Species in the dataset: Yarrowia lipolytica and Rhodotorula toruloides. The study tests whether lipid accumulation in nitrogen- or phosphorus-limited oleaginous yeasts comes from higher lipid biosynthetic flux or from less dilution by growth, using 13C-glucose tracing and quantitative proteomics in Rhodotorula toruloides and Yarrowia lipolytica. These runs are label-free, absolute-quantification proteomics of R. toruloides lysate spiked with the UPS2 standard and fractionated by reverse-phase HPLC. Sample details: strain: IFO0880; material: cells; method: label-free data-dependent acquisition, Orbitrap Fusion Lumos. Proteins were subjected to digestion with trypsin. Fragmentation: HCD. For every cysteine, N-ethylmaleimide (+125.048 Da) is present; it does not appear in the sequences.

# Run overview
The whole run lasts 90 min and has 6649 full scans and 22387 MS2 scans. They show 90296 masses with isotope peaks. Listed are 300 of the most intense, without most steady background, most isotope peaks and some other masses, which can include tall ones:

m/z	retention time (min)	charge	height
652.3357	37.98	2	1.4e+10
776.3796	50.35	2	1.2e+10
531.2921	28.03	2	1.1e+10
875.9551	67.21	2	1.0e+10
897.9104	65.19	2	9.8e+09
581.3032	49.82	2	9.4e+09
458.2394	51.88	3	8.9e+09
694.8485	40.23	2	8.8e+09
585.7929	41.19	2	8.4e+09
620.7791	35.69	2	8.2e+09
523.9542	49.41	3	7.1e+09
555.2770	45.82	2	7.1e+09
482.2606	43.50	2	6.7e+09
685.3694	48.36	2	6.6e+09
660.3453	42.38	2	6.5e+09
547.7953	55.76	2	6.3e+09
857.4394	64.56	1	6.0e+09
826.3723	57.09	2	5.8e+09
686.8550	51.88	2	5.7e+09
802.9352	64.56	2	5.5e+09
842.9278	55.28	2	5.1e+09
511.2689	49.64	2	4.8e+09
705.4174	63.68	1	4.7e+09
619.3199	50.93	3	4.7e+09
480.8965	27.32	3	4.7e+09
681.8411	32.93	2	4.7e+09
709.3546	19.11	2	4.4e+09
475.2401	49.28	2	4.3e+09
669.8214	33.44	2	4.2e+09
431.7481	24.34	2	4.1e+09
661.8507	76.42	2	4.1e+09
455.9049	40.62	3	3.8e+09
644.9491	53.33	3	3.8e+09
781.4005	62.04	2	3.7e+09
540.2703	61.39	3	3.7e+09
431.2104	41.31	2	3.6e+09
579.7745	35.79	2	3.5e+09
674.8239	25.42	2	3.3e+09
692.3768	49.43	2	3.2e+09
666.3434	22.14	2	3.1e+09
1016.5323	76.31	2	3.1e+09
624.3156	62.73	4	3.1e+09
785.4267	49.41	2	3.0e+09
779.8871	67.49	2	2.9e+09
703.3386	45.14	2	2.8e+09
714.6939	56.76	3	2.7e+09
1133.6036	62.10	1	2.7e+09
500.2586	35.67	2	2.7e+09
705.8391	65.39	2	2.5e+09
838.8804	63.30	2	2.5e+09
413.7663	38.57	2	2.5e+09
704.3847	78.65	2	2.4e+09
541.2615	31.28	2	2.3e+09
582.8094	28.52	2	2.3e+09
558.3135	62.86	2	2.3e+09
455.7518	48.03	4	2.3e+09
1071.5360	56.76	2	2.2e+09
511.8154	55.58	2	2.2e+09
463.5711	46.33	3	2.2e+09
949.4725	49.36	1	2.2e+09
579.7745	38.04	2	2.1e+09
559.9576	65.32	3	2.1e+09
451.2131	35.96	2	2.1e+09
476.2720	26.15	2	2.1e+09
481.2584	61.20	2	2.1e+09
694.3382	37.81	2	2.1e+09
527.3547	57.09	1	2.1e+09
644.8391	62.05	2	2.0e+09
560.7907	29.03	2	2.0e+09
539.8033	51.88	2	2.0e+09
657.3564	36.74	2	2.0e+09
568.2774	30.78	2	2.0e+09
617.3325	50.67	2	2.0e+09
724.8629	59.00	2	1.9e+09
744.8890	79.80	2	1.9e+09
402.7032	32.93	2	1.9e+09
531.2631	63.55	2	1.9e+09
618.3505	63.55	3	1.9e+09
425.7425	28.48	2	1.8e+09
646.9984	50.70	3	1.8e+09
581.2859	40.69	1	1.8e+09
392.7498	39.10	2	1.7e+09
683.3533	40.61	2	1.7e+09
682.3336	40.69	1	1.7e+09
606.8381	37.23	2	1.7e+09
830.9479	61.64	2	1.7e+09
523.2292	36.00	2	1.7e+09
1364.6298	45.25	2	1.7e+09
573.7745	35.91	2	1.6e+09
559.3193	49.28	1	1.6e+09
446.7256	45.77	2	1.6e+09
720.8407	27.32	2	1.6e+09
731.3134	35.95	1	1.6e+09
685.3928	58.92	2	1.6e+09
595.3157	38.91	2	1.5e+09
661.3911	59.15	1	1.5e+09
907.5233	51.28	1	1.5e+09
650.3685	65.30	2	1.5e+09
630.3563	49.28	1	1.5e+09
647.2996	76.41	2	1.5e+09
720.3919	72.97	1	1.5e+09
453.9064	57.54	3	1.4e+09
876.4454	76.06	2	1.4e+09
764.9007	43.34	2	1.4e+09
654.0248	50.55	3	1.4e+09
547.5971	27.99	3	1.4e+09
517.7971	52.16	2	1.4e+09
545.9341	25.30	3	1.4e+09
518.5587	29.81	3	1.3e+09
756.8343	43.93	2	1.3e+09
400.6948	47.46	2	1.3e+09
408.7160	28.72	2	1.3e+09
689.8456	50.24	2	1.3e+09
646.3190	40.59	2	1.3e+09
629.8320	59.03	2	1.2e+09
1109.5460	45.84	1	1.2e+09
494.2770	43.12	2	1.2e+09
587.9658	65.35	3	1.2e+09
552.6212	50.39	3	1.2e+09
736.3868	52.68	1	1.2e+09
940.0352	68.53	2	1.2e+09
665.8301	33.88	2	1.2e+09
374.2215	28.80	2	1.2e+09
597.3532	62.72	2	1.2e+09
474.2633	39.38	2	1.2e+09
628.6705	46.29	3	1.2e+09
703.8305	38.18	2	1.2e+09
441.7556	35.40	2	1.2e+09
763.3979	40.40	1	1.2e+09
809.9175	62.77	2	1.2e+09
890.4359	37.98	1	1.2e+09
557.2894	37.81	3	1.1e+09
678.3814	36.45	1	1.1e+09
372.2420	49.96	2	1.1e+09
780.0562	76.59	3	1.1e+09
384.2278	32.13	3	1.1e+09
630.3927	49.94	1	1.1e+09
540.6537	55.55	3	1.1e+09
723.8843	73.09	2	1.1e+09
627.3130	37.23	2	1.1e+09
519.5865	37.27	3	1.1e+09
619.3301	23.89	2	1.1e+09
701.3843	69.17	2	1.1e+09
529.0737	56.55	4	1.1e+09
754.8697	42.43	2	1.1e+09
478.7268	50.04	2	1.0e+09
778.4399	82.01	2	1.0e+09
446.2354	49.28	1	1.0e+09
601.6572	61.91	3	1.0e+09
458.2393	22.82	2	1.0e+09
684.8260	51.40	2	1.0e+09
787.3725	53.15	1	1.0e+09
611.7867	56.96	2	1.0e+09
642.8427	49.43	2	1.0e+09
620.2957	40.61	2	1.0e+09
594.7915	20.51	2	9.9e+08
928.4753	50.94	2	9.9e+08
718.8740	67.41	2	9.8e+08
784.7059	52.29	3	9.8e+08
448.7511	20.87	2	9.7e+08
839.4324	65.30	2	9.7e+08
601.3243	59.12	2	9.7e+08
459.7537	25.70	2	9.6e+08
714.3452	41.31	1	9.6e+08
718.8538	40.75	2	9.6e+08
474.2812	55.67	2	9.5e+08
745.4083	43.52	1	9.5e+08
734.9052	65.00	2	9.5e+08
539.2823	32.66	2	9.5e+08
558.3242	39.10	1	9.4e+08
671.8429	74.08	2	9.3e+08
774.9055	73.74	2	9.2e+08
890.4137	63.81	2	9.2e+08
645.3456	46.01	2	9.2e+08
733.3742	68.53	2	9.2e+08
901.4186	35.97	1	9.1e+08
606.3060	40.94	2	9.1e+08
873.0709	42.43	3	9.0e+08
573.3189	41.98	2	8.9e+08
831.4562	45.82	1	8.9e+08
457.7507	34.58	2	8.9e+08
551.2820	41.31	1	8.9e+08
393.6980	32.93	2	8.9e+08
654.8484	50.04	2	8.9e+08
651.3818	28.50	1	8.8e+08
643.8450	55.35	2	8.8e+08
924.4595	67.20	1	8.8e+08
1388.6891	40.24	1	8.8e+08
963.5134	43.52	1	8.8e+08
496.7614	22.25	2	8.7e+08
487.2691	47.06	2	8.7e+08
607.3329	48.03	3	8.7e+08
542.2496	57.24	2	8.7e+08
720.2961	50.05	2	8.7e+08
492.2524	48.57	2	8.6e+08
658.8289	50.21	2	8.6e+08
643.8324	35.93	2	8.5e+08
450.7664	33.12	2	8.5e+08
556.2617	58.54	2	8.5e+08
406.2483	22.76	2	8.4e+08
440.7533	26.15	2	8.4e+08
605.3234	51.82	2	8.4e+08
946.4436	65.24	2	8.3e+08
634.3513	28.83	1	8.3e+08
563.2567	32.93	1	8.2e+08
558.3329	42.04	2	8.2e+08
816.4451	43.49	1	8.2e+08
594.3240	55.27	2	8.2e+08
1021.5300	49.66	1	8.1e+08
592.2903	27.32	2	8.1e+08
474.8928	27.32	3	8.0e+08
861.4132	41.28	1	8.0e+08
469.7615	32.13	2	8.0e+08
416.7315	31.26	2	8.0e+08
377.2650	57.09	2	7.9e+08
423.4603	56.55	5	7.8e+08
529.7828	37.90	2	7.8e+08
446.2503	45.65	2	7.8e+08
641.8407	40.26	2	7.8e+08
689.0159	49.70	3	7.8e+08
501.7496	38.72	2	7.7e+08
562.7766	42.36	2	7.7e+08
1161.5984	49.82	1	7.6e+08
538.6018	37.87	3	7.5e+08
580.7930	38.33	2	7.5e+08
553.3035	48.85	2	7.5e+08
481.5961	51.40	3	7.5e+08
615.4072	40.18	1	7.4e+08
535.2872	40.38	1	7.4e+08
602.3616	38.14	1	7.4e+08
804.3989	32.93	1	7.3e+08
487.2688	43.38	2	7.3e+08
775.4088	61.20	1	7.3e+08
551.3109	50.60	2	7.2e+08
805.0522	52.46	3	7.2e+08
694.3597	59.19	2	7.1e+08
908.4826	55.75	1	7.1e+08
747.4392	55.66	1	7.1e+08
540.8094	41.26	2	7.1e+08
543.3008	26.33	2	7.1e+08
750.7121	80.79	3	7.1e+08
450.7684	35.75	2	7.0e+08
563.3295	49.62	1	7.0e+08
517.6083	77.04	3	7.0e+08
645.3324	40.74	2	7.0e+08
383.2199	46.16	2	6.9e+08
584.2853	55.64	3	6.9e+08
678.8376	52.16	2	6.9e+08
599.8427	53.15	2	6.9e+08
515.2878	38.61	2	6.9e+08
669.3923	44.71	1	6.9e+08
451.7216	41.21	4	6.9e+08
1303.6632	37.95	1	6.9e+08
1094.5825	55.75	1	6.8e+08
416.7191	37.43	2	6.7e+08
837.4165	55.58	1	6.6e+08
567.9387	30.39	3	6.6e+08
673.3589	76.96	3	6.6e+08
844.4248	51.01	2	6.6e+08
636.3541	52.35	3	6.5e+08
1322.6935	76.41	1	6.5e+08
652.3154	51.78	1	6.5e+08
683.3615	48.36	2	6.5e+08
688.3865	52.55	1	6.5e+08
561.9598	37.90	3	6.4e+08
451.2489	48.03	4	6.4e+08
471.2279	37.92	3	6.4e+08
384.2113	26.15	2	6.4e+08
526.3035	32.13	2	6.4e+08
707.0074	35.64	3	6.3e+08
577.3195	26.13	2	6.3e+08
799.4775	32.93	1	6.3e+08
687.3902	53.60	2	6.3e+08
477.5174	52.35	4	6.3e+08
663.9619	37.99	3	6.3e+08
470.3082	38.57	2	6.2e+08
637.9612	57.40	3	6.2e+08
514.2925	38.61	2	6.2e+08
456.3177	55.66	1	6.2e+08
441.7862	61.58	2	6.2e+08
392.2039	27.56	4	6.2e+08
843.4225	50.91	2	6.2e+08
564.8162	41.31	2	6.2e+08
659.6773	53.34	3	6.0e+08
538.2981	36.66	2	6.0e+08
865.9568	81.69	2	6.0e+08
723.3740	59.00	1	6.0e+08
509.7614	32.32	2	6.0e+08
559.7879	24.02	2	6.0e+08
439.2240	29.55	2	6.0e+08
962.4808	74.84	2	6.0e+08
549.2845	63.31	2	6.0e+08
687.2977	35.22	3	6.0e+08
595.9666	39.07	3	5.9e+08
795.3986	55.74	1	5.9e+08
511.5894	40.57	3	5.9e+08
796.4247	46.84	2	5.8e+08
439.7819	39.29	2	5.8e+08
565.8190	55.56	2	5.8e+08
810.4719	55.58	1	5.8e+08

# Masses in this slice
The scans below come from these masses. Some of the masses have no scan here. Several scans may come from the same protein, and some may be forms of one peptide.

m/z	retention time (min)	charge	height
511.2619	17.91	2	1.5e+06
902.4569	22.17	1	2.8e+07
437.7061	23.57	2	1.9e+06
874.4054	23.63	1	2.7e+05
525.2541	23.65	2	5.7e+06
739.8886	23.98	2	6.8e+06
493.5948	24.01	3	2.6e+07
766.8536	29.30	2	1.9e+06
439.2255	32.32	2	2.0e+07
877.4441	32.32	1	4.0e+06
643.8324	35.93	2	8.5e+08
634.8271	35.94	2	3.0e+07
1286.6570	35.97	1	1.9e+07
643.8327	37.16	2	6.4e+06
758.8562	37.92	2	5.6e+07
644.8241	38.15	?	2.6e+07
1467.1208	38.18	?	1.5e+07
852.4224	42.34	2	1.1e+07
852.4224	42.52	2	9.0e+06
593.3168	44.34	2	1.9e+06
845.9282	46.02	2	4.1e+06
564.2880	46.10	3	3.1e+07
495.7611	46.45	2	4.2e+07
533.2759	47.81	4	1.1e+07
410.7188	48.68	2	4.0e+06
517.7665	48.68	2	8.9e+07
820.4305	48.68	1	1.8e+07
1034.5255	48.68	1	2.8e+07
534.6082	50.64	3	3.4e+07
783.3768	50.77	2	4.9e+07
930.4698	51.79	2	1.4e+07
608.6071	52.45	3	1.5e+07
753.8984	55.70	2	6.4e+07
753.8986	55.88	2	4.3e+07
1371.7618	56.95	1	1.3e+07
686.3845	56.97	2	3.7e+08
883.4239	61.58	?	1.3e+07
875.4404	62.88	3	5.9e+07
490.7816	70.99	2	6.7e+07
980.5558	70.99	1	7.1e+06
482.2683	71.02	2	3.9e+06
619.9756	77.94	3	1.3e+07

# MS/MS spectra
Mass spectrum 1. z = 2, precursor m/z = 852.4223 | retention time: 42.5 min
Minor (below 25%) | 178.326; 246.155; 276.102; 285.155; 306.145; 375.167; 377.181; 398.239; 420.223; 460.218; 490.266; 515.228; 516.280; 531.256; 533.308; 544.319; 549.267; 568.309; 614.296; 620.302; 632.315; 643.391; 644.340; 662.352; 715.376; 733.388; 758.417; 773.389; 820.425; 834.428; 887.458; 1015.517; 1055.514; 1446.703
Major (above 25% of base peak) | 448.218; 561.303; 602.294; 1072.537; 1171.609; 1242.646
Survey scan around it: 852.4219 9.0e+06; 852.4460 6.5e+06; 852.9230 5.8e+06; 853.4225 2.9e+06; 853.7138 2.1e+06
Labelled peaks:
246.155 y2
544.319 y5
643.391 y6
758.417 y7
887.458 y8
1015.517 y9
1072.537 y10
1171.609 y11
1242.646 y12
1446.703 y14
773.389 y15^2
1055.514 y10-17
515.228 b6-18
568.309 b7-64
614.296 b7-18
820.425 parent-64^2
276.102 int(GM(+15.99)A)
285.155 int(VGQ)
375.167 int(VGM(+15.99)A)
398.239 int(VAQV)
Likeliest peptide: GTVGM(+15.99)AVGQEDVAQVAR
Match confidence: 0.99

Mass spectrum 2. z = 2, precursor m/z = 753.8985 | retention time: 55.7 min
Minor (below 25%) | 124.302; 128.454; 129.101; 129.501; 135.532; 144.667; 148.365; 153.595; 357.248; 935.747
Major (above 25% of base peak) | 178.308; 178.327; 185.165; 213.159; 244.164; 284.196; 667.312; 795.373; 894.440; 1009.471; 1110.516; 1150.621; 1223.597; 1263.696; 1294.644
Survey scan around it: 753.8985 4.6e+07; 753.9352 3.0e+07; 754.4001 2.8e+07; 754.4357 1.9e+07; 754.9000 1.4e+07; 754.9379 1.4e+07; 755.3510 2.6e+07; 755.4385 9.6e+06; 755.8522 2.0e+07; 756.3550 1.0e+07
Labelled peaks:
667.312 y6
795.373 y7
894.440 y8
1009.471 y9
1110.516 y10
1223.597 y11
1294.644 y12
213.159 b2
284.196 b3
185.165 a2
Likeliest peptide: VLALTDVQYANSGR
Match confidence: 0.99

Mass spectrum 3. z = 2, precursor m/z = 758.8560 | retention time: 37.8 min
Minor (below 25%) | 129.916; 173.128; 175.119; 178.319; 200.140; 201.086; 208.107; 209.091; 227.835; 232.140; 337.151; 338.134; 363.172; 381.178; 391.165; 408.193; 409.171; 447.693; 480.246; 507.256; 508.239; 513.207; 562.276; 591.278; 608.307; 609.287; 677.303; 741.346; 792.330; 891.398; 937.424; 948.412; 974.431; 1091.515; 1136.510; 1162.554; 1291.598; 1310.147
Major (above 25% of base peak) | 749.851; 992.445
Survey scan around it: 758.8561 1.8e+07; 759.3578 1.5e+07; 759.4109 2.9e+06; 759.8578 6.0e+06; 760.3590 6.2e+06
Labelled peaks:
175.119 y1
232.140 y2
562.276 y5
677.303 y6
792.330 y7
891.398 y8
992.445 y9
1091.515 y10
1162.554 y11
1291.598 y12
974.431 y9-18
208.107 b2-18
209.091 b2-17
337.151 b3-18
338.134 b3-17
409.171 b4-17
507.256 b5-18
508.239 b5-17
608.307 b6-18
609.287 b6-17
937.424 b9-18
749.851 parent-18^2
201.086 int(EA)
Likeliest peptide: QPEAVTVDDAQMGR
Match confidence: 0.99

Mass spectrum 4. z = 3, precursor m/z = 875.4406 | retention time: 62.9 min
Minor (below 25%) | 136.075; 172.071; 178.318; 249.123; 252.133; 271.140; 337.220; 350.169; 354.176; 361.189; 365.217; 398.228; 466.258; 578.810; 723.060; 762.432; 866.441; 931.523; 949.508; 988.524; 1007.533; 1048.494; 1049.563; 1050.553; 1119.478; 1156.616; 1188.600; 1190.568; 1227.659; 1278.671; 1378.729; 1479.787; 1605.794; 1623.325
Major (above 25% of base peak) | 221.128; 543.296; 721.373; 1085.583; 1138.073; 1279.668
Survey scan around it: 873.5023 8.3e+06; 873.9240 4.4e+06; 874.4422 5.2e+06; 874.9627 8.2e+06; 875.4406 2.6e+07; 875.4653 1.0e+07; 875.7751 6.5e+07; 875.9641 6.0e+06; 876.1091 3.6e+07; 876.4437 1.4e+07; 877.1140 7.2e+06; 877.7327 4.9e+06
Labelled peaks:
466.258 y4
721.373 y7
361.189 y7^2
931.523 y9
988.524 y10
1085.583 y11
543.296 y11^2
1156.616 y12
578.810 y12^2
1227.659 y13
1605.794 y16
1138.073 y23^2
1188.600 y24^2
249.123 b2
350.169 b3
221.128 a2
252.133 int(PGP)
365.217 int(PGPL)
136.075 imm. Y
Likeliest peptide: TFTPEAGTTITNYAAPGPLPGTGPHR
Match confidence: 0.90
Another precursor seems to contribute: NGVTVTQTWTTSNVLK [z=2] - b2 172.071, b3 271.140, y7 762.432, y9 1049.563, y11 1278.671

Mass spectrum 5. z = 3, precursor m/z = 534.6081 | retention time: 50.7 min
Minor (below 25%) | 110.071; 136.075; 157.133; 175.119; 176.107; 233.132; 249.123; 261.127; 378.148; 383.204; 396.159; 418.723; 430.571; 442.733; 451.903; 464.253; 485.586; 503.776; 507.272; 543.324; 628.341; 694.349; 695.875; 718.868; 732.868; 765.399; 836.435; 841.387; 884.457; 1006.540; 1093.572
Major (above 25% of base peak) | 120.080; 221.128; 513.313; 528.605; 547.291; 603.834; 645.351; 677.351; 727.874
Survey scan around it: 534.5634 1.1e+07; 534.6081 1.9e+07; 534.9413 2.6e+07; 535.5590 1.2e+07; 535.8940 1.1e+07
Labelled peaks:
175.119 y1
513.313 y4
628.341 y5
765.399 y6
383.204 y6^2
836.435 y7
418.723 y7^2
1006.540 y9
503.776 y9^2
1093.572 y10
547.291 y10^2
603.834 y11^2
677.351 y12^2
451.903 y12^3
727.874 y13^2
485.586 y13^3
249.123 b2
396.159 b3
645.351 y12-64^2
695.875 y13-64^2
718.868 y13-18^2
378.148 b3-18
221.128 a2
528.605 parent-18^3
233.132 int(M(+15.99)L-28)
261.127 int(M(+15.99)L)
110.071 imm. H
120.080 imm. F
Likeliest peptide: FTM(+15.99)LSGIAHDPIQR
Match confidence: 0.99

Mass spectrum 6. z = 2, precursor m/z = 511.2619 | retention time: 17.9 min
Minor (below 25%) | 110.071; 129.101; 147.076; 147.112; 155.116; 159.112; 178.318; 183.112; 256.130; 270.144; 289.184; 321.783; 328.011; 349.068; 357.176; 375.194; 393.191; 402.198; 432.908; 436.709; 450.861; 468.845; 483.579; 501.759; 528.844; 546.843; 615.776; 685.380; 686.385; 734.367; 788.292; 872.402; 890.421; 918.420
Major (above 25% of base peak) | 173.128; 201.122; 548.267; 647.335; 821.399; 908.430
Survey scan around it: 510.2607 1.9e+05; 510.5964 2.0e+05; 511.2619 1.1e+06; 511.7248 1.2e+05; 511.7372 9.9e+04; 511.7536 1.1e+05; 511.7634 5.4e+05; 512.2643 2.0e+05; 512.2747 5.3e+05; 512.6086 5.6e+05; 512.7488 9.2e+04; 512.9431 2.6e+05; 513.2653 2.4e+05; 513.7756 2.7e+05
Labelled peaks:
147.112 y1
289.184 y3
548.267 y6
647.335 y7
734.367 y8
821.399 y9
908.430 y10
201.122 b2
129.101 y1-18
402.198 y9-18^2
890.421 y10-18
183.112 b2-18
270.144 b3-18
357.176 b4-18
173.128 a2
Likeliest peptide: ISSSVGSDAAK
Match confidence: 0.99

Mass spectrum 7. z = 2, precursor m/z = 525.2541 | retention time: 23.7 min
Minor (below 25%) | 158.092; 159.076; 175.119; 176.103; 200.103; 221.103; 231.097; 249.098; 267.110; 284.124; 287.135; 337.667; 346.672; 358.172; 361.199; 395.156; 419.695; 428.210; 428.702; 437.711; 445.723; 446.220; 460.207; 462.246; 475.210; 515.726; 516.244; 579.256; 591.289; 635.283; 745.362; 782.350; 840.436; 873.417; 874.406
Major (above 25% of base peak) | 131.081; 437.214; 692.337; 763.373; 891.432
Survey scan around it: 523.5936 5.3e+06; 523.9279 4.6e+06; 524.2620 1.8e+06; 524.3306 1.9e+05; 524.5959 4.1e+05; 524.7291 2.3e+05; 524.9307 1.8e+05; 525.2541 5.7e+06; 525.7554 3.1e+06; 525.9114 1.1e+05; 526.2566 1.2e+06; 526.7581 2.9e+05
Labelled peaks:
175.119 y1
361.199 y2
462.246 y3
591.289 y4
692.337 y5
346.672 y5^2
763.373 y6
891.432 y7
446.220 y7^2
159.076 b2
287.135 b3
358.172 b4
158.092 y1-17
337.667 y5-18^2
745.362 y6-18
873.417 y7-18
874.406 y7-17
437.214 y7-18^2
437.711 y7-17^2
131.081 a2
516.244 parent-18^2
200.103 int(AQ)
231.097 int(TE)
Likeliest peptide: SAQATETWR
Match confidence: 0.99

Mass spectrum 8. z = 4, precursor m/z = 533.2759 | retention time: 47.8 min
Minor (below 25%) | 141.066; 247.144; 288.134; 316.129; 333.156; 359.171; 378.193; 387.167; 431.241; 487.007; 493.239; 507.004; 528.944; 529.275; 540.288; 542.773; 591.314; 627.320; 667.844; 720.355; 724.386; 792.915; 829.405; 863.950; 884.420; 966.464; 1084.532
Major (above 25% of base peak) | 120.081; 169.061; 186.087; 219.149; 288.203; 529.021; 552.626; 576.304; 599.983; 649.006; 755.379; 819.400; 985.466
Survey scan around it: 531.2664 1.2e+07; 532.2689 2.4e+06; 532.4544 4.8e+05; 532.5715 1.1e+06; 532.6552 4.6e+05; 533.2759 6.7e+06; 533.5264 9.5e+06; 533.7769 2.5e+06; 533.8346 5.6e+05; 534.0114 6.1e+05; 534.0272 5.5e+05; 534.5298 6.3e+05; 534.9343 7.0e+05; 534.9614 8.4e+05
Labelled peaks:
288.203 y2
540.288 y4
627.320 y5
755.379 y7
378.193 y7^2
884.420 y8
985.466 y9
493.239 y9^2
1084.532 y10
542.773 y10^2
667.844 y12^2
724.386 y13^2
792.915 y14^2
528.944 y14^3
552.626 y15^3
863.950 y16^2
576.304 y16^3
599.983 y17^3
649.006 y18^3
487.007 y18^4
186.087 b2
333.156 b3
169.061 b2-17
316.129 b3-17
387.167 b4-17
529.021 parent-17^4
120.081 imm. F
529.275 parent-17^4+i
Likeliest peptide: ANFAAAHLHLVTEGASHDIR
Match confidence: 0.99

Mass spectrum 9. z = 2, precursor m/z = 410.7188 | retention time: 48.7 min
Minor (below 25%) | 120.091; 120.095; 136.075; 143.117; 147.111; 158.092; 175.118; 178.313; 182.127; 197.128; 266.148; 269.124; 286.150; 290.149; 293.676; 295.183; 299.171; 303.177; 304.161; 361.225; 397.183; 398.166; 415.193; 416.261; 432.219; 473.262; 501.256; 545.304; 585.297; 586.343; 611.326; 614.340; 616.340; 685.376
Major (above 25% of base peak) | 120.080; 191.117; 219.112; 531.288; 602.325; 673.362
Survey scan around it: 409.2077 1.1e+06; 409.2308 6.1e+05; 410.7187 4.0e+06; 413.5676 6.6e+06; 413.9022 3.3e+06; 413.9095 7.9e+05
Labelled peaks:
175.118 y1
304.161 y2
432.219 y3
531.288 y4
266.148 y4^2
602.325 y5
673.362 y6
219.112 b2
290.149 b3
158.092 y1-17
286.150 y2-18
415.193 y3-17
585.297 y5-17
191.117 a2
299.171 int(AVQ)
120.080 imm. F
Likeliest peptide: FAAVQER
Match confidence: 0.99

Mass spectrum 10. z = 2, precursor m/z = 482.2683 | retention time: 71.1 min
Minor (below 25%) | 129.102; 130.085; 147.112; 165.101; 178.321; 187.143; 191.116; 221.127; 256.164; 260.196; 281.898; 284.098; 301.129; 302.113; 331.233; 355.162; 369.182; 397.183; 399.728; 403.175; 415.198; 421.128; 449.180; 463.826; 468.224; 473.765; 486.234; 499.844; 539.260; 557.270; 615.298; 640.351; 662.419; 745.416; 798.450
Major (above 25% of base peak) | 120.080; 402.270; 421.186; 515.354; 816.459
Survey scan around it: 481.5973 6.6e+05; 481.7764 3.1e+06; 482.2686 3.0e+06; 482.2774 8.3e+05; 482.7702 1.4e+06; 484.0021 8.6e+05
Labelled peaks:
147.112 y1
260.196 y2
331.233 y3
402.270 y4
515.354 y5
662.419 y6
816.459 y8
302.113 b3
449.180 b4
129.102 y1-18
130.085 y1-17
421.186 a4
256.164 int(LAA)
415.198 int(N(-17.03)GFL)
120.080 imm. F
Likeliest peptide: FN(-17.03)GFLAALK
Match confidence: 0.70

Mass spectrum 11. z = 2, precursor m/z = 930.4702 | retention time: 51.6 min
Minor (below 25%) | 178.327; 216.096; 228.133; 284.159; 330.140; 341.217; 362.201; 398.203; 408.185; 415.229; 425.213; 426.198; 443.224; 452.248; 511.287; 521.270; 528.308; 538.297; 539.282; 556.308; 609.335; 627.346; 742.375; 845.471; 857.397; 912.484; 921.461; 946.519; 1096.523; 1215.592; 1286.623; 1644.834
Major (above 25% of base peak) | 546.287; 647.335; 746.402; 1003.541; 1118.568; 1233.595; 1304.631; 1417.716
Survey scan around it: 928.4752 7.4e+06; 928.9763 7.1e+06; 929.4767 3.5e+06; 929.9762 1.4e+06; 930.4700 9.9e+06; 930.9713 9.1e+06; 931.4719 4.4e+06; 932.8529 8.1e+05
Labelled peaks:
362.201 y4
546.287 y6
647.335 y7
746.402 y8
845.471 y9
946.519 y10
1003.541 y11
1118.568 y12
1233.595 y13
1304.631 y14
1417.716 y15
1644.834 y18
216.096 b2
330.140 b4
443.224 b5
556.308 b6
627.346 b7
742.375 b8
857.397 b9
1215.592 y13-18
1286.623 y14-18
425.213 b5-18
426.198 b5-17
538.297 b6-18
539.282 b6-17
609.335 b7-18
1096.523 b12-18
415.229 a5
921.461 parent-18^2
228.133 int(GGL)
341.217 int(GGLL)
Likeliest peptide: SQGGLLADDGTVVTPSGSAK
Match confidence: 0.99

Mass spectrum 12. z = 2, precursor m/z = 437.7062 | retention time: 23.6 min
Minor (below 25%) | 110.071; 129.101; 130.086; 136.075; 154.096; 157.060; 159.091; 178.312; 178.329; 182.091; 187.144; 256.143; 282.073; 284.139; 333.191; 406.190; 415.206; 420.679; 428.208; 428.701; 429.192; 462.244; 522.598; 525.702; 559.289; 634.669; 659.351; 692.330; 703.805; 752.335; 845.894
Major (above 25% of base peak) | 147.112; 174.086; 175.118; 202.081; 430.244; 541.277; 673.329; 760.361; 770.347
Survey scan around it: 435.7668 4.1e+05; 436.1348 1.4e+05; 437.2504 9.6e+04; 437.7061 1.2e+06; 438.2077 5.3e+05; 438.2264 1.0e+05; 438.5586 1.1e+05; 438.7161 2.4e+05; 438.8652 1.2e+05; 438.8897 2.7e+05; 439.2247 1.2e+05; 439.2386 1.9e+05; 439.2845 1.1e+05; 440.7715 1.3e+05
Labelled peaks:
147.112 y1
333.191 y2
430.244 y3
559.289 y4
673.329 y5
760.361 y6
202.081 b2
129.101 y1-18
130.086 y1-17
541.277 y4-18
174.086 a2
428.701 parent-18^2
429.192 parent-17^2
256.143 int(PW-28)
284.139 int(PW)
159.091 imm. W
Likeliest peptide: NSNEPWK
Match confidence: 0.99

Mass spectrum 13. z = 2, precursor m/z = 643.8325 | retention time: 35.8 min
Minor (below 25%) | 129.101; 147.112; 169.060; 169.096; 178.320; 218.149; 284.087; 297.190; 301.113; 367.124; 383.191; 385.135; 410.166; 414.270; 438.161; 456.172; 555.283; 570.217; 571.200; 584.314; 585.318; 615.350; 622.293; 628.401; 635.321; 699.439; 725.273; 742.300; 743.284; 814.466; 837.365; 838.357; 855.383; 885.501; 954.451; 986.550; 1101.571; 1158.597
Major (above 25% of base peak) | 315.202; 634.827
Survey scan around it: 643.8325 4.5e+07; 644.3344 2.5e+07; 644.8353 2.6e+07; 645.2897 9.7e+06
Labelled peaks:
147.112 y1
218.149 y2
315.202 y3
414.270 y4
628.401 y6
699.439 y7
814.466 y8
885.501 y9
986.550 y10
1101.571 y11
1158.597 y12
301.113 b3
129.101 y1-18
297.190 y3-18
169.060 b2-17
284.087 b3-17
385.135 b4-17
456.172 b5-17
570.217 b6-18
571.200 b6-17
742.300 b8-18
743.284 b8-17
855.383 b9-18
954.451 b10-18
634.827 parent-18^2
635.321 parent-17^2
169.096 int(PA)
Likeliest peptide: QGDTADATLVPAK
Match confidence: 0.99

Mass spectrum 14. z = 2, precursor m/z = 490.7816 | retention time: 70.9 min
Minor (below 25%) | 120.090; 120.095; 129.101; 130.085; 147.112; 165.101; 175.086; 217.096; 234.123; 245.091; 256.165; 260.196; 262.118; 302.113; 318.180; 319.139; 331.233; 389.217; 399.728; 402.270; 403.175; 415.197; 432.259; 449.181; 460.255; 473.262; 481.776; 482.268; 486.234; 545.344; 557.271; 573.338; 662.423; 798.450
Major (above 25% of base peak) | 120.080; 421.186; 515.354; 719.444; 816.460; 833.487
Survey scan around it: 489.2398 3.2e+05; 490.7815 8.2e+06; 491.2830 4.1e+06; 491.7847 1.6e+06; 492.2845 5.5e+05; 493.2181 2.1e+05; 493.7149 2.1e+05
Labelled peaks:
147.112 y1
260.196 y2
331.233 y3
402.270 y4
515.354 y5
662.423 y6
719.444 y7
833.487 y8
262.118 b2
319.139 b3
129.101 y1-18
130.085 y1-17
816.460 y8-17
245.091 b2-17
302.113 b3-17
449.181 b4-17
234.123 a2
481.776 parent-18^2
482.268 parent-17^2
256.165 int(LAA)
318.180 int(GFL)
389.217 int(GFLA)
120.080 imm. F
Likeliest peptide: FNGFLAALK
Match confidence: 0.99

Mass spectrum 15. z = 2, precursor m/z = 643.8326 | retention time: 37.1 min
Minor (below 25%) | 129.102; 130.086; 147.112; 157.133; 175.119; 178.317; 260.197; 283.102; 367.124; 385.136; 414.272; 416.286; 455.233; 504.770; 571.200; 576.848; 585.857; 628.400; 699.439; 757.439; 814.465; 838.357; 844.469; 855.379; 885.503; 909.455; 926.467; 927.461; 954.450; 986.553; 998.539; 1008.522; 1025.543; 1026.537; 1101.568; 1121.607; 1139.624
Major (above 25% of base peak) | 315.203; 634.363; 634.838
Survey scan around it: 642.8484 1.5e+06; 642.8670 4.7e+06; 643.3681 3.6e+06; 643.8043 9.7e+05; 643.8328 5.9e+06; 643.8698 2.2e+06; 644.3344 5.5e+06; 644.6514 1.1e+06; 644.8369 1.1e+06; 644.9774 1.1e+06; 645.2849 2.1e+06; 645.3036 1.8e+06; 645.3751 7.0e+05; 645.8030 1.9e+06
Same precursor as scan 13. Shared peaks include scan 13's y3, y4, y6, y7, y8, y9, y10 and y11.
Labelled peaks:
147.112 y1
315.203 y3
414.272 y4
628.400 y6
699.439 y7
814.465 y8
885.503 y9
986.553 y10
1101.568 y11
129.102 y1-18
130.086 y1-17
283.102 b3-18
385.136 b4-17
571.200 b6-17
855.379 b9-18
954.450 b10-18
Likeliest peptide: QGDTADATLVPAK
Match confidence: 0.99

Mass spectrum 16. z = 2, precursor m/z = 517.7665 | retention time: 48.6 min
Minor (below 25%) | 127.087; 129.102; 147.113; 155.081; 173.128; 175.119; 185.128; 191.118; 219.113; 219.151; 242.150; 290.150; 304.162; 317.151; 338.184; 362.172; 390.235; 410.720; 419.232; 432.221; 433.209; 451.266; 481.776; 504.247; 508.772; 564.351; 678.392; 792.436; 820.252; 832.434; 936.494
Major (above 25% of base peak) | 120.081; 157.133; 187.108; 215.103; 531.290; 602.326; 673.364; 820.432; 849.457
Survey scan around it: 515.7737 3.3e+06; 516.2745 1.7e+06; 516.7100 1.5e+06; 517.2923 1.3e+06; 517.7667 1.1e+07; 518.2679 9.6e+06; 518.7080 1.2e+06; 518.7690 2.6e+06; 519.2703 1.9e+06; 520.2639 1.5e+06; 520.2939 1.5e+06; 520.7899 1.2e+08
Against scan 9, this peptide measures about 214.10 Da heavier. The two peak together, so the shorter may have broken off the longer in the ion source. Recurring here: scan 9's y1, y2, y3, y4, y5 and y6. Shifted by that mass: that scan's b2 to 433.209 (b4 here), b3 to 504.247 (b5 here).
Labelled peaks:
175.119 y1
304.162 y2
432.221 y3
531.290 y4
602.326 y5
673.364 y6
820.432 y7
410.720 y7^2
215.103 b2
362.172 b3
433.209 b4
504.247 b5
187.108 a2
191.118 int(FA-28)
219.113 int(FA)
242.150 int(AAV)
290.150 int(FAA)
120.081 imm. F
Likeliest peptide: DVFAAVQER
Match confidence: 0.99

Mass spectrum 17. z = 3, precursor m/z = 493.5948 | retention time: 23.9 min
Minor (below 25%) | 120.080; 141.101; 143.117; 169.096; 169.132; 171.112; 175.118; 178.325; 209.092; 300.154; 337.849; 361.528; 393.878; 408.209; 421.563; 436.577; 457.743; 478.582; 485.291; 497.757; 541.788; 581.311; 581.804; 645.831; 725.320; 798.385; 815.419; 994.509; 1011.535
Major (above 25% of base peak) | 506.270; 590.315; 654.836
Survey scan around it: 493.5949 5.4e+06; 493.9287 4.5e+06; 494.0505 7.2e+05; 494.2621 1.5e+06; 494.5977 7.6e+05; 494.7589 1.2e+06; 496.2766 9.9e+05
Labelled peaks:
175.118 y1
485.291 y4
815.419 y7
408.209 y7^2
457.743 y8^2
1011.535 y9
506.270 y9^2
541.788 y10^2
590.315 y11^2
393.878 y11^3
654.836 y12^2
171.112 b2
300.154 b3
798.385 y7-17
994.509 y9-17
497.757 y9-17^2
581.311 y11-18^2
581.804 y11-17^2
645.831 y12-18^2
143.117 a2
141.101 int(PA-28)
169.096 int(PA)
Likeliest peptide: AVEPAPVSNEGPRR
Match confidence: 0.99

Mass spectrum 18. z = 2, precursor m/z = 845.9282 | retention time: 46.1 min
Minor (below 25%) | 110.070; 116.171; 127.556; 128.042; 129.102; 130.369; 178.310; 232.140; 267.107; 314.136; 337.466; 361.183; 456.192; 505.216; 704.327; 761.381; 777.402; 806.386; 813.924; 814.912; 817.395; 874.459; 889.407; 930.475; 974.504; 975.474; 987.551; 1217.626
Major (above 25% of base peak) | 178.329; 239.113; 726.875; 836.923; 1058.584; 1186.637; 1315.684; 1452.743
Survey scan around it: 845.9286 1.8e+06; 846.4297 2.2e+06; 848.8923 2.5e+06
Labelled peaks:
232.140 y2
361.183 y3
761.381 y7
874.459 y8
987.551 y9
1058.584 y10
1186.637 y11
1315.684 y12
1452.743 y13
726.875 y13^2
777.402 y14^2
239.113 b2
505.216 b4
817.395 b7
930.475 b8
836.923 parent-18^2
267.107 int(HE)
110.070 imm. H
Likeliest peptide: HTHEQAIISAIEEGR
Match confidence: 0.99

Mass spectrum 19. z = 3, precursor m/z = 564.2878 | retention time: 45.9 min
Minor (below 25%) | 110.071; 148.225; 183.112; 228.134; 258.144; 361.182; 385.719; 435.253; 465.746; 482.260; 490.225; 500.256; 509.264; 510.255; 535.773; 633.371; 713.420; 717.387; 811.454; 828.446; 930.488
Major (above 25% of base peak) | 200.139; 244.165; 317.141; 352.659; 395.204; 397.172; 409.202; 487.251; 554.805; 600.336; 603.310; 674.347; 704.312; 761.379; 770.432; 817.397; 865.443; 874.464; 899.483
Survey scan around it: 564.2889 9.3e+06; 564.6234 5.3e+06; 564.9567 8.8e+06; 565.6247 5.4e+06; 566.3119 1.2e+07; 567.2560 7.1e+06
The same neutral mass as scan 18, in a different charge state and at about the same time. Shared peaks include scan 18's b7, b8, y3, y7 and y8.
Labelled peaks:
361.182 y3
490.225 y4
603.310 y5
674.347 y6
761.379 y7
874.464 y8
317.141 b5^2
704.312 b6
352.659 b6^2
817.397 b7
409.202 b7^2
930.488 b8
465.746 b8^2
509.264 b9^2
500.256 b9-18^2
535.773 b10-18^2
110.071 imm. H
Likeliest peptide: HTHEQAIISAIEEGR
Match confidence: 0.99
Another precursor seems to contribute: QVADIIGADPK [z=2] - b2 228.134, y2 244.165, y5 487.251, y6 600.336, y7 713.420, y8 828.446, y9 899.483

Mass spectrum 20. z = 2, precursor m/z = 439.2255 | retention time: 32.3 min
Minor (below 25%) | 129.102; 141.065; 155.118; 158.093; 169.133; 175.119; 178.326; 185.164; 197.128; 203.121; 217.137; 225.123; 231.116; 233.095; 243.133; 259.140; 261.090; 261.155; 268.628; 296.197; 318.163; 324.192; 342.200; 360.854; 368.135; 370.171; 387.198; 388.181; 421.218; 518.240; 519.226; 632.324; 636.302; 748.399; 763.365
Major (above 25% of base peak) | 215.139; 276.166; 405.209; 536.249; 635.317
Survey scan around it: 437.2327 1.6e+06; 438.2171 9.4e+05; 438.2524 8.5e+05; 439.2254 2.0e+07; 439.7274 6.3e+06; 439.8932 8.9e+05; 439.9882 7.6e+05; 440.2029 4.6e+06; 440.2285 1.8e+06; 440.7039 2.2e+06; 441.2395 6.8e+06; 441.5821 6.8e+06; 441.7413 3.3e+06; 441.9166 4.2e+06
Labelled peaks:
175.119 y1
276.166 y2
405.209 y3
536.249 y4
268.628 y4^2
635.317 y5
318.163 y5^2
748.399 y6
243.133 b2
342.200 b3
158.093 y1-17
259.140 y2-17
387.198 y3-18
388.181 y3-17
518.240 y4-18
519.226 y4-17
225.123 b2-18
324.192 b3-18
215.139 a2
203.121 int(VM-28)
231.116 int(VM)
233.095 int(ME-28)
261.090 int(ME)
Likeliest peptide: ELVMETR
Match confidence: 0.99

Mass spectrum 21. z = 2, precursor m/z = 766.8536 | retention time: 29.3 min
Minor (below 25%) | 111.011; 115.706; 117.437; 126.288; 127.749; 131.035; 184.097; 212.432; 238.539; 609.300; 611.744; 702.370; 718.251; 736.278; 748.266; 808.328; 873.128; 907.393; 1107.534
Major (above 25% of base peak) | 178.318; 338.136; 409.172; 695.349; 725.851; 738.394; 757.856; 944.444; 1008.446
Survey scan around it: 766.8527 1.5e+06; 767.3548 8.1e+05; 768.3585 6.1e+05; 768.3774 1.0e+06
Relative to scan 3, this peptide measures about 16.00 Da heavier. Shifted by that mass: that scan's y7 to 808.328, y8 to 907.393, y9 to 1008.446.
Labelled peaks:
808.328 y7
907.393 y8
1008.446 y9
944.444 y9-64
338.136 b3-17
409.172 b4-17
757.856 parent-18^2
Likeliest peptide: QPEAVTVDDAQM(+15.99)GR
Match confidence: 0.60

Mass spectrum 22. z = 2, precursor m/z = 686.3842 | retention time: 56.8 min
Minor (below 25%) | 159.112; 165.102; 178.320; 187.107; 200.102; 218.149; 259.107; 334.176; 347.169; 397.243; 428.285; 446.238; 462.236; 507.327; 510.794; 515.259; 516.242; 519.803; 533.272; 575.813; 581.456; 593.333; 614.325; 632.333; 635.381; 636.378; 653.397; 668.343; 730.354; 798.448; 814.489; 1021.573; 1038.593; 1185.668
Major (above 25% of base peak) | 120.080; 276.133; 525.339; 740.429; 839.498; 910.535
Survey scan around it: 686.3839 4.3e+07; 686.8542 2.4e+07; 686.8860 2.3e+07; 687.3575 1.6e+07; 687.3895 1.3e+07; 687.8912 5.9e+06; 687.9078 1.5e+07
Labelled peaks:
218.149 y2
428.285 y4
525.339 y5
653.397 y6
740.429 y7
839.498 y8
910.535 y9
1038.593 y10
519.803 y10^2
1185.668 y11
593.333 y11^2
187.107 b2
334.176 b3
462.236 b4
533.272 b5
632.333 b6
636.378 y6-17
1021.573 y10-17
510.794 y10-18^2
515.259 b5-18
516.242 b5-17
614.325 b6-18
159.112 a2
200.102 int(QA)
276.133 int(FQ)
347.169 int(FQA)
446.238 int(VFQA)
120.080 imm. F
Likeliest peptide: SVFQAVSQPPIAK
Match confidence: 0.99

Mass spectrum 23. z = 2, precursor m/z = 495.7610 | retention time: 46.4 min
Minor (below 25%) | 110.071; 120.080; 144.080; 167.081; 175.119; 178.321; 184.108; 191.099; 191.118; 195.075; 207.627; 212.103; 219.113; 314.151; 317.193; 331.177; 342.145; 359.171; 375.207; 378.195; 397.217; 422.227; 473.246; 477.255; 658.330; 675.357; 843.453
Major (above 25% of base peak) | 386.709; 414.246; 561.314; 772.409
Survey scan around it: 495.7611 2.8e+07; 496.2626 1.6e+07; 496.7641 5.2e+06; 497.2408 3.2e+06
Labelled peaks:
175.119 y1
317.193 y3
414.246 y4
207.627 y4^2
561.314 y5
675.357 y6
772.409 y7
386.709 y7^2
843.453 y8
422.227 y8^2
219.113 b2
397.217 y4-17
658.330 y6-17
378.195 y7-17^2
191.118 a2
184.108 int(PN-28)
212.103 int(PN)
359.171 int(PNF)
120.080 imm. F
Likeliest peptide: FAPNFPAAR
Match confidence: 0.99

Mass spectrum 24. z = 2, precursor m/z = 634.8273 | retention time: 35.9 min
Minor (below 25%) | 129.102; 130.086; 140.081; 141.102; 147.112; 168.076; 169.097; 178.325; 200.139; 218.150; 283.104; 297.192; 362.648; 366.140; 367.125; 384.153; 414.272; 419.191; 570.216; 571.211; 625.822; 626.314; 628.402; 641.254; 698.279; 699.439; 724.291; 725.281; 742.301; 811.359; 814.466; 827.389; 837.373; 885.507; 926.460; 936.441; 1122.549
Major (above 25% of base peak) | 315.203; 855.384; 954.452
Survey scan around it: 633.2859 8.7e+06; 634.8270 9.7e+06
Compared with scan 13, the neutral mass is about 18.01 Da lighter. Shared peaks include scan 13's y1, y2, y3, y4, y6, y7, y8 and y9. Moved by the same mass: that scan's b3 to 283.104.
Labelled peaks:
147.112 y1
218.150 y2
315.203 y3
414.272 y4
628.402 y6
699.439 y7
814.466 y8
885.507 y9
283.104 b3
384.153 b4
570.216 b6
641.254 b7
742.301 b8
855.384 b9
954.452 b10
1122.549 b12
129.102 y1-18
130.086 y1-17
200.139 y2-18
297.192 y3-18
168.076 b2-18
366.140 b4-18
367.125 b4-17
724.291 b8-18
725.281 b8-17
837.373 b9-18
936.441 b10-18
827.389 a9
926.460 a10
625.822 parent-18^2
626.314 parent-17^2
141.102 int(PA-28)
169.097 int(PA)
Likeliest peptide: QGD(-18.01)TADATLVPAK
Match confidence: 0.60
Lower-ranked matches: QGDT(-18.01)ADATLVPAK - 0.30
These differ only in where the modification sits.

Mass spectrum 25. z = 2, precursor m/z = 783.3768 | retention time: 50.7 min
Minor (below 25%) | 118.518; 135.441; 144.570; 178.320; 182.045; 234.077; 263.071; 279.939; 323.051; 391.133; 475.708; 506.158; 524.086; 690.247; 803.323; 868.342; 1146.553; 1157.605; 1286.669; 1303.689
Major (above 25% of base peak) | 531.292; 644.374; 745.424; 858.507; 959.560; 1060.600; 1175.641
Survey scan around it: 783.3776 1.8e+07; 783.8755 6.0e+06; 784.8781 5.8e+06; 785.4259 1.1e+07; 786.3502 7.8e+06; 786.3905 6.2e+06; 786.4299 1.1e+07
Labelled peaks:
531.292 y5
644.374 y6
745.424 y7
858.507 y8
959.560 y9
1060.600 y10
1175.641 y11
1303.689 y12
263.071 b2
391.133 b3
506.158 b4
1157.605 y11-18
1286.669 y12-17
690.247 b6-18
803.323 b7-18
Likeliest peptide: DM(+15.99)QDTTITLPSATR
Match confidence: 0.99

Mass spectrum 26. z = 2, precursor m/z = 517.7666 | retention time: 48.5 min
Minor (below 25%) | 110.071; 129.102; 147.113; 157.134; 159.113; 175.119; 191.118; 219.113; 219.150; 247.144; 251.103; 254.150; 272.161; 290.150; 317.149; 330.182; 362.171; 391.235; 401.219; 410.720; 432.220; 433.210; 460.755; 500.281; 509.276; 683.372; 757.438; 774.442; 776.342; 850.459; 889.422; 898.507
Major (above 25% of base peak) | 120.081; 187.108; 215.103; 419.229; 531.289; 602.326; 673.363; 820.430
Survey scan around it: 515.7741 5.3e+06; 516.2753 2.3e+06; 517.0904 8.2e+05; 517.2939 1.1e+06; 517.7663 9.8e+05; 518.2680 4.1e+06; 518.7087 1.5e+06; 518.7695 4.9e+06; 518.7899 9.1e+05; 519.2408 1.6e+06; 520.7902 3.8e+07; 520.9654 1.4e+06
Same precursor as scan 16 and at about the same time. Shared peaks include scan 16's b4, y1, y3, y4, y5, y6, y7 and y7^2.
Labelled peaks:
175.119 y1
432.220 y3
531.289 y4
602.326 y5
673.363 y6
820.430 y7
410.720 y7^2
215.103 b2
362.171 b3
433.210 b4
187.108 a2
191.118 int(FA-28)
219.113 int(FA)
219.150 int(VF-28)
247.144 int(VF)
290.150 int(FAA)
120.081 imm. F
Likeliest peptide: DVFAAVQER
Match confidence: 0.99

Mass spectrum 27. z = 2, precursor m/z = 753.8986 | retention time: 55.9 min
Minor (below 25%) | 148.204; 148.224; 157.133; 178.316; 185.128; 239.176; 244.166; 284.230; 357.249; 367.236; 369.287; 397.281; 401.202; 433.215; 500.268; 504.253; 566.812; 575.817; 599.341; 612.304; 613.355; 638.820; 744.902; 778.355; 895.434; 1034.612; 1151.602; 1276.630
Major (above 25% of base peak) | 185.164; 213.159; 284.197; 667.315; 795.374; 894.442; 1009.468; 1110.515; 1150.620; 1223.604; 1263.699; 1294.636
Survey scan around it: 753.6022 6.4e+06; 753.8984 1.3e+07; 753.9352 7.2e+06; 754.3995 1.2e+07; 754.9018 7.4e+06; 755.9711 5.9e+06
The same precursor as scan 2 and at about the same time. Recurring here: scan 2's b3, y6, y7, y8, y9, y10, y11 and y12.
Labelled peaks:
433.215 y4
504.253 y5
667.315 y6
795.374 y7
894.442 y8
1009.468 y9
1110.515 y10
1223.604 y11
612.304 y11^2
1294.636 y12
213.159 b2
284.197 b3
397.281 b4
613.355 b6
1276.630 y12-18
638.820 y12-18^2
185.164 a2
369.287 a4
157.133 int(LA-28)
185.128 int(LA)
401.202 int(ALTD)
Likeliest peptide: VLALTDVQYANSGR
Match confidence: 0.99

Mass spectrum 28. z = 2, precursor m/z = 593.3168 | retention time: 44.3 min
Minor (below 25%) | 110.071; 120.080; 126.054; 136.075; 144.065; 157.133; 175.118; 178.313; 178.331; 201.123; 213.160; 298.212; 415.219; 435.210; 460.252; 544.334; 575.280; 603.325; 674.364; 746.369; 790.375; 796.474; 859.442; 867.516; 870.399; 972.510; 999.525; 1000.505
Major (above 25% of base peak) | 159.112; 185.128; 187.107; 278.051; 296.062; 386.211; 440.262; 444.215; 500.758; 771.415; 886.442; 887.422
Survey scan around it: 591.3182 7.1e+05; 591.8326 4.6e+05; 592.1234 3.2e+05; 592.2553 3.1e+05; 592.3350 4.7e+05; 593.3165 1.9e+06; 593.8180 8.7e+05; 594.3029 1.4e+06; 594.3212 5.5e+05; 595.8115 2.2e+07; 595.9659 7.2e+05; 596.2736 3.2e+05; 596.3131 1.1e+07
Labelled peaks:
175.118 y1
440.262 y4
603.325 y5
674.364 y6
771.415 y7
386.211 y7^2
886.442 y8
999.525 y9
187.107 b2
415.219 b4
746.369 b7
435.210 y8-17^2
159.112 a2
213.160 int(VI)
136.075 imm. Y
Likeliest peptide: SVIDPAYPPAR
Match confidence: 0.99

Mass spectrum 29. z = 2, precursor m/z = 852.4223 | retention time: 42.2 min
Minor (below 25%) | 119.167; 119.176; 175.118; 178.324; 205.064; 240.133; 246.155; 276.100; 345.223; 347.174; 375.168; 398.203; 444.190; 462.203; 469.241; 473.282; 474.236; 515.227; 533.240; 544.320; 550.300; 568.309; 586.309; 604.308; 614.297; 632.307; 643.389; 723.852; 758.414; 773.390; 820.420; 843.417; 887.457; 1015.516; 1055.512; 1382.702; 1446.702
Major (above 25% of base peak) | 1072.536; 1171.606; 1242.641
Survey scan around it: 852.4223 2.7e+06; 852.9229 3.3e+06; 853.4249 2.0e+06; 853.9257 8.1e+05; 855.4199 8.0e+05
Same precursor as scan 1 and at about the same time. Shared peaks include that scan's y7, y8, y9, y10, y11, y12, y14 and y15^2.
Labelled peaks:
175.118 y1
246.155 y2
345.223 y3
473.282 y4
544.320 y5
643.389 y6
758.414 y7
887.457 y8
1015.516 y9
1072.536 y10
1171.606 y11
586.309 y11^2
1242.641 y12
1446.702 y14
723.852 y14^2
773.390 y15^2
462.203 b5
533.240 b6
632.307 b7
1055.512 y10-17
1382.702 y14-64
240.133 b3-18
398.203 b5-64
444.190 b5-18
469.241 b6-64
515.227 b6-18
568.309 b7-64
614.297 b7-18
604.308 a7
820.420 parent-64^2
843.417 parent-18^2
205.064 int(GM(+15.99))
276.100 int(GM(+15.99)A)
375.168 int(VGM(+15.99)A)
Likeliest peptide: GTVGM(+15.99)AVGQEDVAQVAR
Match confidence: 0.99

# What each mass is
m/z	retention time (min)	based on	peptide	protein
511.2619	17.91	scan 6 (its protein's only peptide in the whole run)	ISSSVGSDAAK	non-specific serine/threonine protein kinase (A0A0K3CJT9) (rests on one peptide)
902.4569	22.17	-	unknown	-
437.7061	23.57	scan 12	NSNEPWK	Alpha-aminoadipate reductase (A0A0K3CL97)
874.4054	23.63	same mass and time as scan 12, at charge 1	NSNEPWK	Alpha-aminoadipate reductase (A0A0K3CL97)
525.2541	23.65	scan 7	SAQATETWR	BY PROTMAP: gi|342321228|gb|EGU13163.1| Nucleoporin-interacting protein NIC96 [Rhodotorula glutinis ATCC 204091] (A0A0K3CFL4)
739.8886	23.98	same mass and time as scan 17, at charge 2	AVEPAPVSNEGPRR	BY PROTMAP: gi|472587049|gb|EMS24548.1| MFS transporter, siderochrome-iron transporter [Rhodosporidium toruloides NP11] gi|647394766|emb|CDR36000.1| RHTO0S01e11980g1_1 [Rhodosporidium toruloides] (A0A0K3C6P7)
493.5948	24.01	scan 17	AVEPAPVSNEGPRR	BY PROTMAP: gi|472587049|gb|EMS24548.1| MFS transporter, siderochrome-iron transporter [Rhodosporidium toruloides NP11] gi|647394766|emb|CDR36000.1| RHTO0S01e11980g1_1 [Rhodosporidium toruloides] (A0A0K3C6P7)
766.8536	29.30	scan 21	QPEAVTVDDAQM(+15.99)GR (uncertain)	Alpha-aminoadipate reductase (A0A0K3CL97), if the peptide is right
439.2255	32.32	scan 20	ELVMETR	BY PROTMAP: gi|342321228|gb|EGU13163.1| Nucleoporin-interacting protein NIC96 [Rhodotorula glutinis ATCC 204091] (A0A0K3CFL4)
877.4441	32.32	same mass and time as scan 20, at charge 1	ELVMETR	BY PROTMAP: gi|342321228|gb|EGU13163.1| Nucleoporin-interacting protein NIC96 [Rhodotorula glutinis ATCC 204091] (A0A0K3CFL4)
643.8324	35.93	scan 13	QGDTADATLVPAK	BY PROTMAP: gi|472587049|gb|EMS24548.1| MFS transporter, siderochrome-iron transporter [Rhodosporidium toruloides NP11] gi|647394766|emb|CDR36000.1| RHTO0S01e11980g1_1 [Rhodosporidium toruloides] (A0A0K3C6P7)
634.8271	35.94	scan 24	QGD(-18.01)TADATLVPAK (site uncertain)	BY PROTMAP: gi|472587049|gb|EMS24548.1| MFS transporter, siderochrome-iron transporter [Rhodosporidium toruloides NP11] gi|647394766|emb|CDR36000.1| RHTO0S01e11980g1_1 [Rhodosporidium toruloides] (A0A0K3C6P7)
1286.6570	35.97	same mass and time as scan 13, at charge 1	QGDTADATLVPAK	BY PROTMAP: gi|472587049|gb|EMS24548.1| MFS transporter, siderochrome-iron transporter [Rhodosporidium toruloides NP11] gi|647394766|emb|CDR36000.1| RHTO0S01e11980g1_1 [Rhodosporidium toruloides] (A0A0K3C6P7)
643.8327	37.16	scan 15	QGDTADATLVPAK	BY PROTMAP: gi|472587049|gb|EMS24548.1| MFS transporter, siderochrome-iron transporter [Rhodosporidium toruloides NP11] gi|647394766|emb|CDR36000.1| RHTO0S01e11980g1_1 [Rhodosporidium toruloides] (A0A0K3C6P7)
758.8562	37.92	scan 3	QPEAVTVDDAQMGR	Alpha-aminoadipate reductase (A0A0K3CL97)
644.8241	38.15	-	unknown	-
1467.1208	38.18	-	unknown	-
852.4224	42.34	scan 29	GTVGM(+15.99)AVGQEDVAQVAR	BY PROTMAP: gi|342321228|gb|EGU13163.1| Nucleoporin-interacting protein NIC96 [Rhodotorula glutinis ATCC 204091] (A0A0K3CFL4)
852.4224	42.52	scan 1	GTVGM(+15.99)AVGQEDVAQVAR	BY PROTMAP: gi|342321228|gb|EGU13163.1| Nucleoporin-interacting protein NIC96 [Rhodotorula glutinis ATCC 204091] (A0A0K3CFL4)
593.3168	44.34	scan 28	SVIDPAYPPAR	Alpha-aminoadipate reductase (A0A0K3CL97)
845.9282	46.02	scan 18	HTHEQAIISAIEEGR	BY PROTMAP: gi|342321228|gb|EGU13163.1| Nucleoporin-interacting protein NIC96 [Rhodotorula glutinis ATCC 204091] (A0A0K3CFL4)
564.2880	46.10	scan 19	HTHEQAIISAIEEGR	BY PROTMAP: gi|342321228|gb|EGU13163.1| Nucleoporin-interacting protein NIC96 [Rhodotorula glutinis ATCC 204091] (A0A0K3CFL4)
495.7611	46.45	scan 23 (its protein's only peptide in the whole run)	FAPNFPAAR	Proteophosphoglycan ppg4 (A0A0K3CD37) (rests on one peptide)
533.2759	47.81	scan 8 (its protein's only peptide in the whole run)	ANFAAAHLHLVTEGASHDIR	eIF-2-alpha kinase activator GCN1 (A0A0K3C738) (rests on one peptide)
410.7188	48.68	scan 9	FAAVQER	Alpha-aminoadipate reductase (A0A0K3CL97)
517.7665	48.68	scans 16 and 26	DVFAAVQER	Alpha-aminoadipate reductase (A0A0K3CL97)
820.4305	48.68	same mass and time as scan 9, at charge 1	FAAVQER	Alpha-aminoadipate reductase (A0A0K3CL97)
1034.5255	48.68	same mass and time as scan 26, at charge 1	DVFAAVQER	Alpha-aminoadipate reductase (A0A0K3CL97)
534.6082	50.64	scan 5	FTM(+15.99)LSGIAHDPIQR	Alpha-aminoadipate reductase (A0A0K3CL97)
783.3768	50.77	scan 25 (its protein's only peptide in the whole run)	DM(+15.99)QDTTITLPSATR	RHTO0S15e02322g1_1 (A0A061BCX9) (rests on one peptide)
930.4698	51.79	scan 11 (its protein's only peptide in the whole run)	SQGGLLADDGTVVTPSGSAK	TPR-like protein (A0A0K3C6G1) (rests on one peptide)
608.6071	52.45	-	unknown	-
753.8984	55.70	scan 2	VLALTDVQYANSGR	Phosphatidylethanolamine-binding protein PEBP (A0A0K3CCK4)
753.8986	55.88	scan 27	VLALTDVQYANSGR	Phosphatidylethanolamine-binding protein PEBP (A0A0K3CCK4)
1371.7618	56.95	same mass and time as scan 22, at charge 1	SVFQAVSQPPIAK	BY PROTMAP: gi|472587049|gb|EMS24548.1| MFS transporter, siderochrome-iron transporter [Rhodosporidium toruloides NP11] gi|647394766|emb|CDR36000.1| RHTO0S01e11980g1_1 [Rhodosporidium toruloides] (A0A0K3C6P7)
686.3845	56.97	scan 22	SVFQAVSQPPIAK	BY PROTMAP: gi|472587049|gb|EMS24548.1| MFS transporter, siderochrome-iron transporter [Rhodosporidium toruloides NP11] gi|647394766|emb|CDR36000.1| RHTO0S01e11980g1_1 [Rhodosporidium toruloides] (A0A0K3C6P7)
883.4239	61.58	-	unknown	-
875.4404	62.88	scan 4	TFTPEAGTTITNYAAPGPLPGTGPHR	Phosphatidylethanolamine-binding protein PEBP (A0A0K3CCK4)
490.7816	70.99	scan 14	FNGFLAALK	Alpha-aminoadipate reductase (A0A0K3CL97)
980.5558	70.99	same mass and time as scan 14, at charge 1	FNGFLAALK	Alpha-aminoadipate reductase (A0A0K3CL97)
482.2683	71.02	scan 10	FN(-17.03)GFLAALK (uncertain)	Alpha-aminoadipate reductase (A0A0K3CL97), if the peptide is right
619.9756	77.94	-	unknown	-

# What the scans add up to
- Scans 1, 7, 18, 19, 20 and 29: 4 peptides of BY PROTMAP: gi|342321228|gb|EGU13163.1| Nucleoporin-interacting protein NIC96 [Rhodotorula glutinis ATCC 204091] (FGENESH: predicted gene_7.4, A0A0K3CFL4). These scans cover residues 955-969, 1085-1093, 1474-1480 and 1585-1601 of its 1753 residues.
- Scans 2, 4 and 27: 2 peptides of Phosphatidylethanolamine-binding protein PEBP (FGENESH: predicted gene_1.757, A0A0K3CCK4). These scans cover residues 33-46 and 147-172 of its 294 residues.
- Scans 3, 5, 9, 12, 14, 16, 26 and 28: 7 peptides of Alpha-aminoadipate reductase (FGENESH: predicted gene_10.165, A0A0K3CL97). These scans cover residues 427-437, 501-509, 565-578, 769-775, 1373-1381 and 1445-1458 of its 1504 residues. Scans 10 and 21 may belong here too.
- Scans 13, 15, 17, 22 and 24: 3 peptides of BY PROTMAP: gi|472587049|gb|EMS24548.1| MFS transporter, siderochrome-iron transporter [Rhodosporidium toruloides NP11] gi|647394766|emb|CDR36000.1| RHTO0S01e11980g1_1 [Rhodosporidium toruloides] (FGENESH: predicted gene_2.369, A0A0K3C6P7). These scans cover residues 31-43, 109-121 and 254-267 of its 601 residues.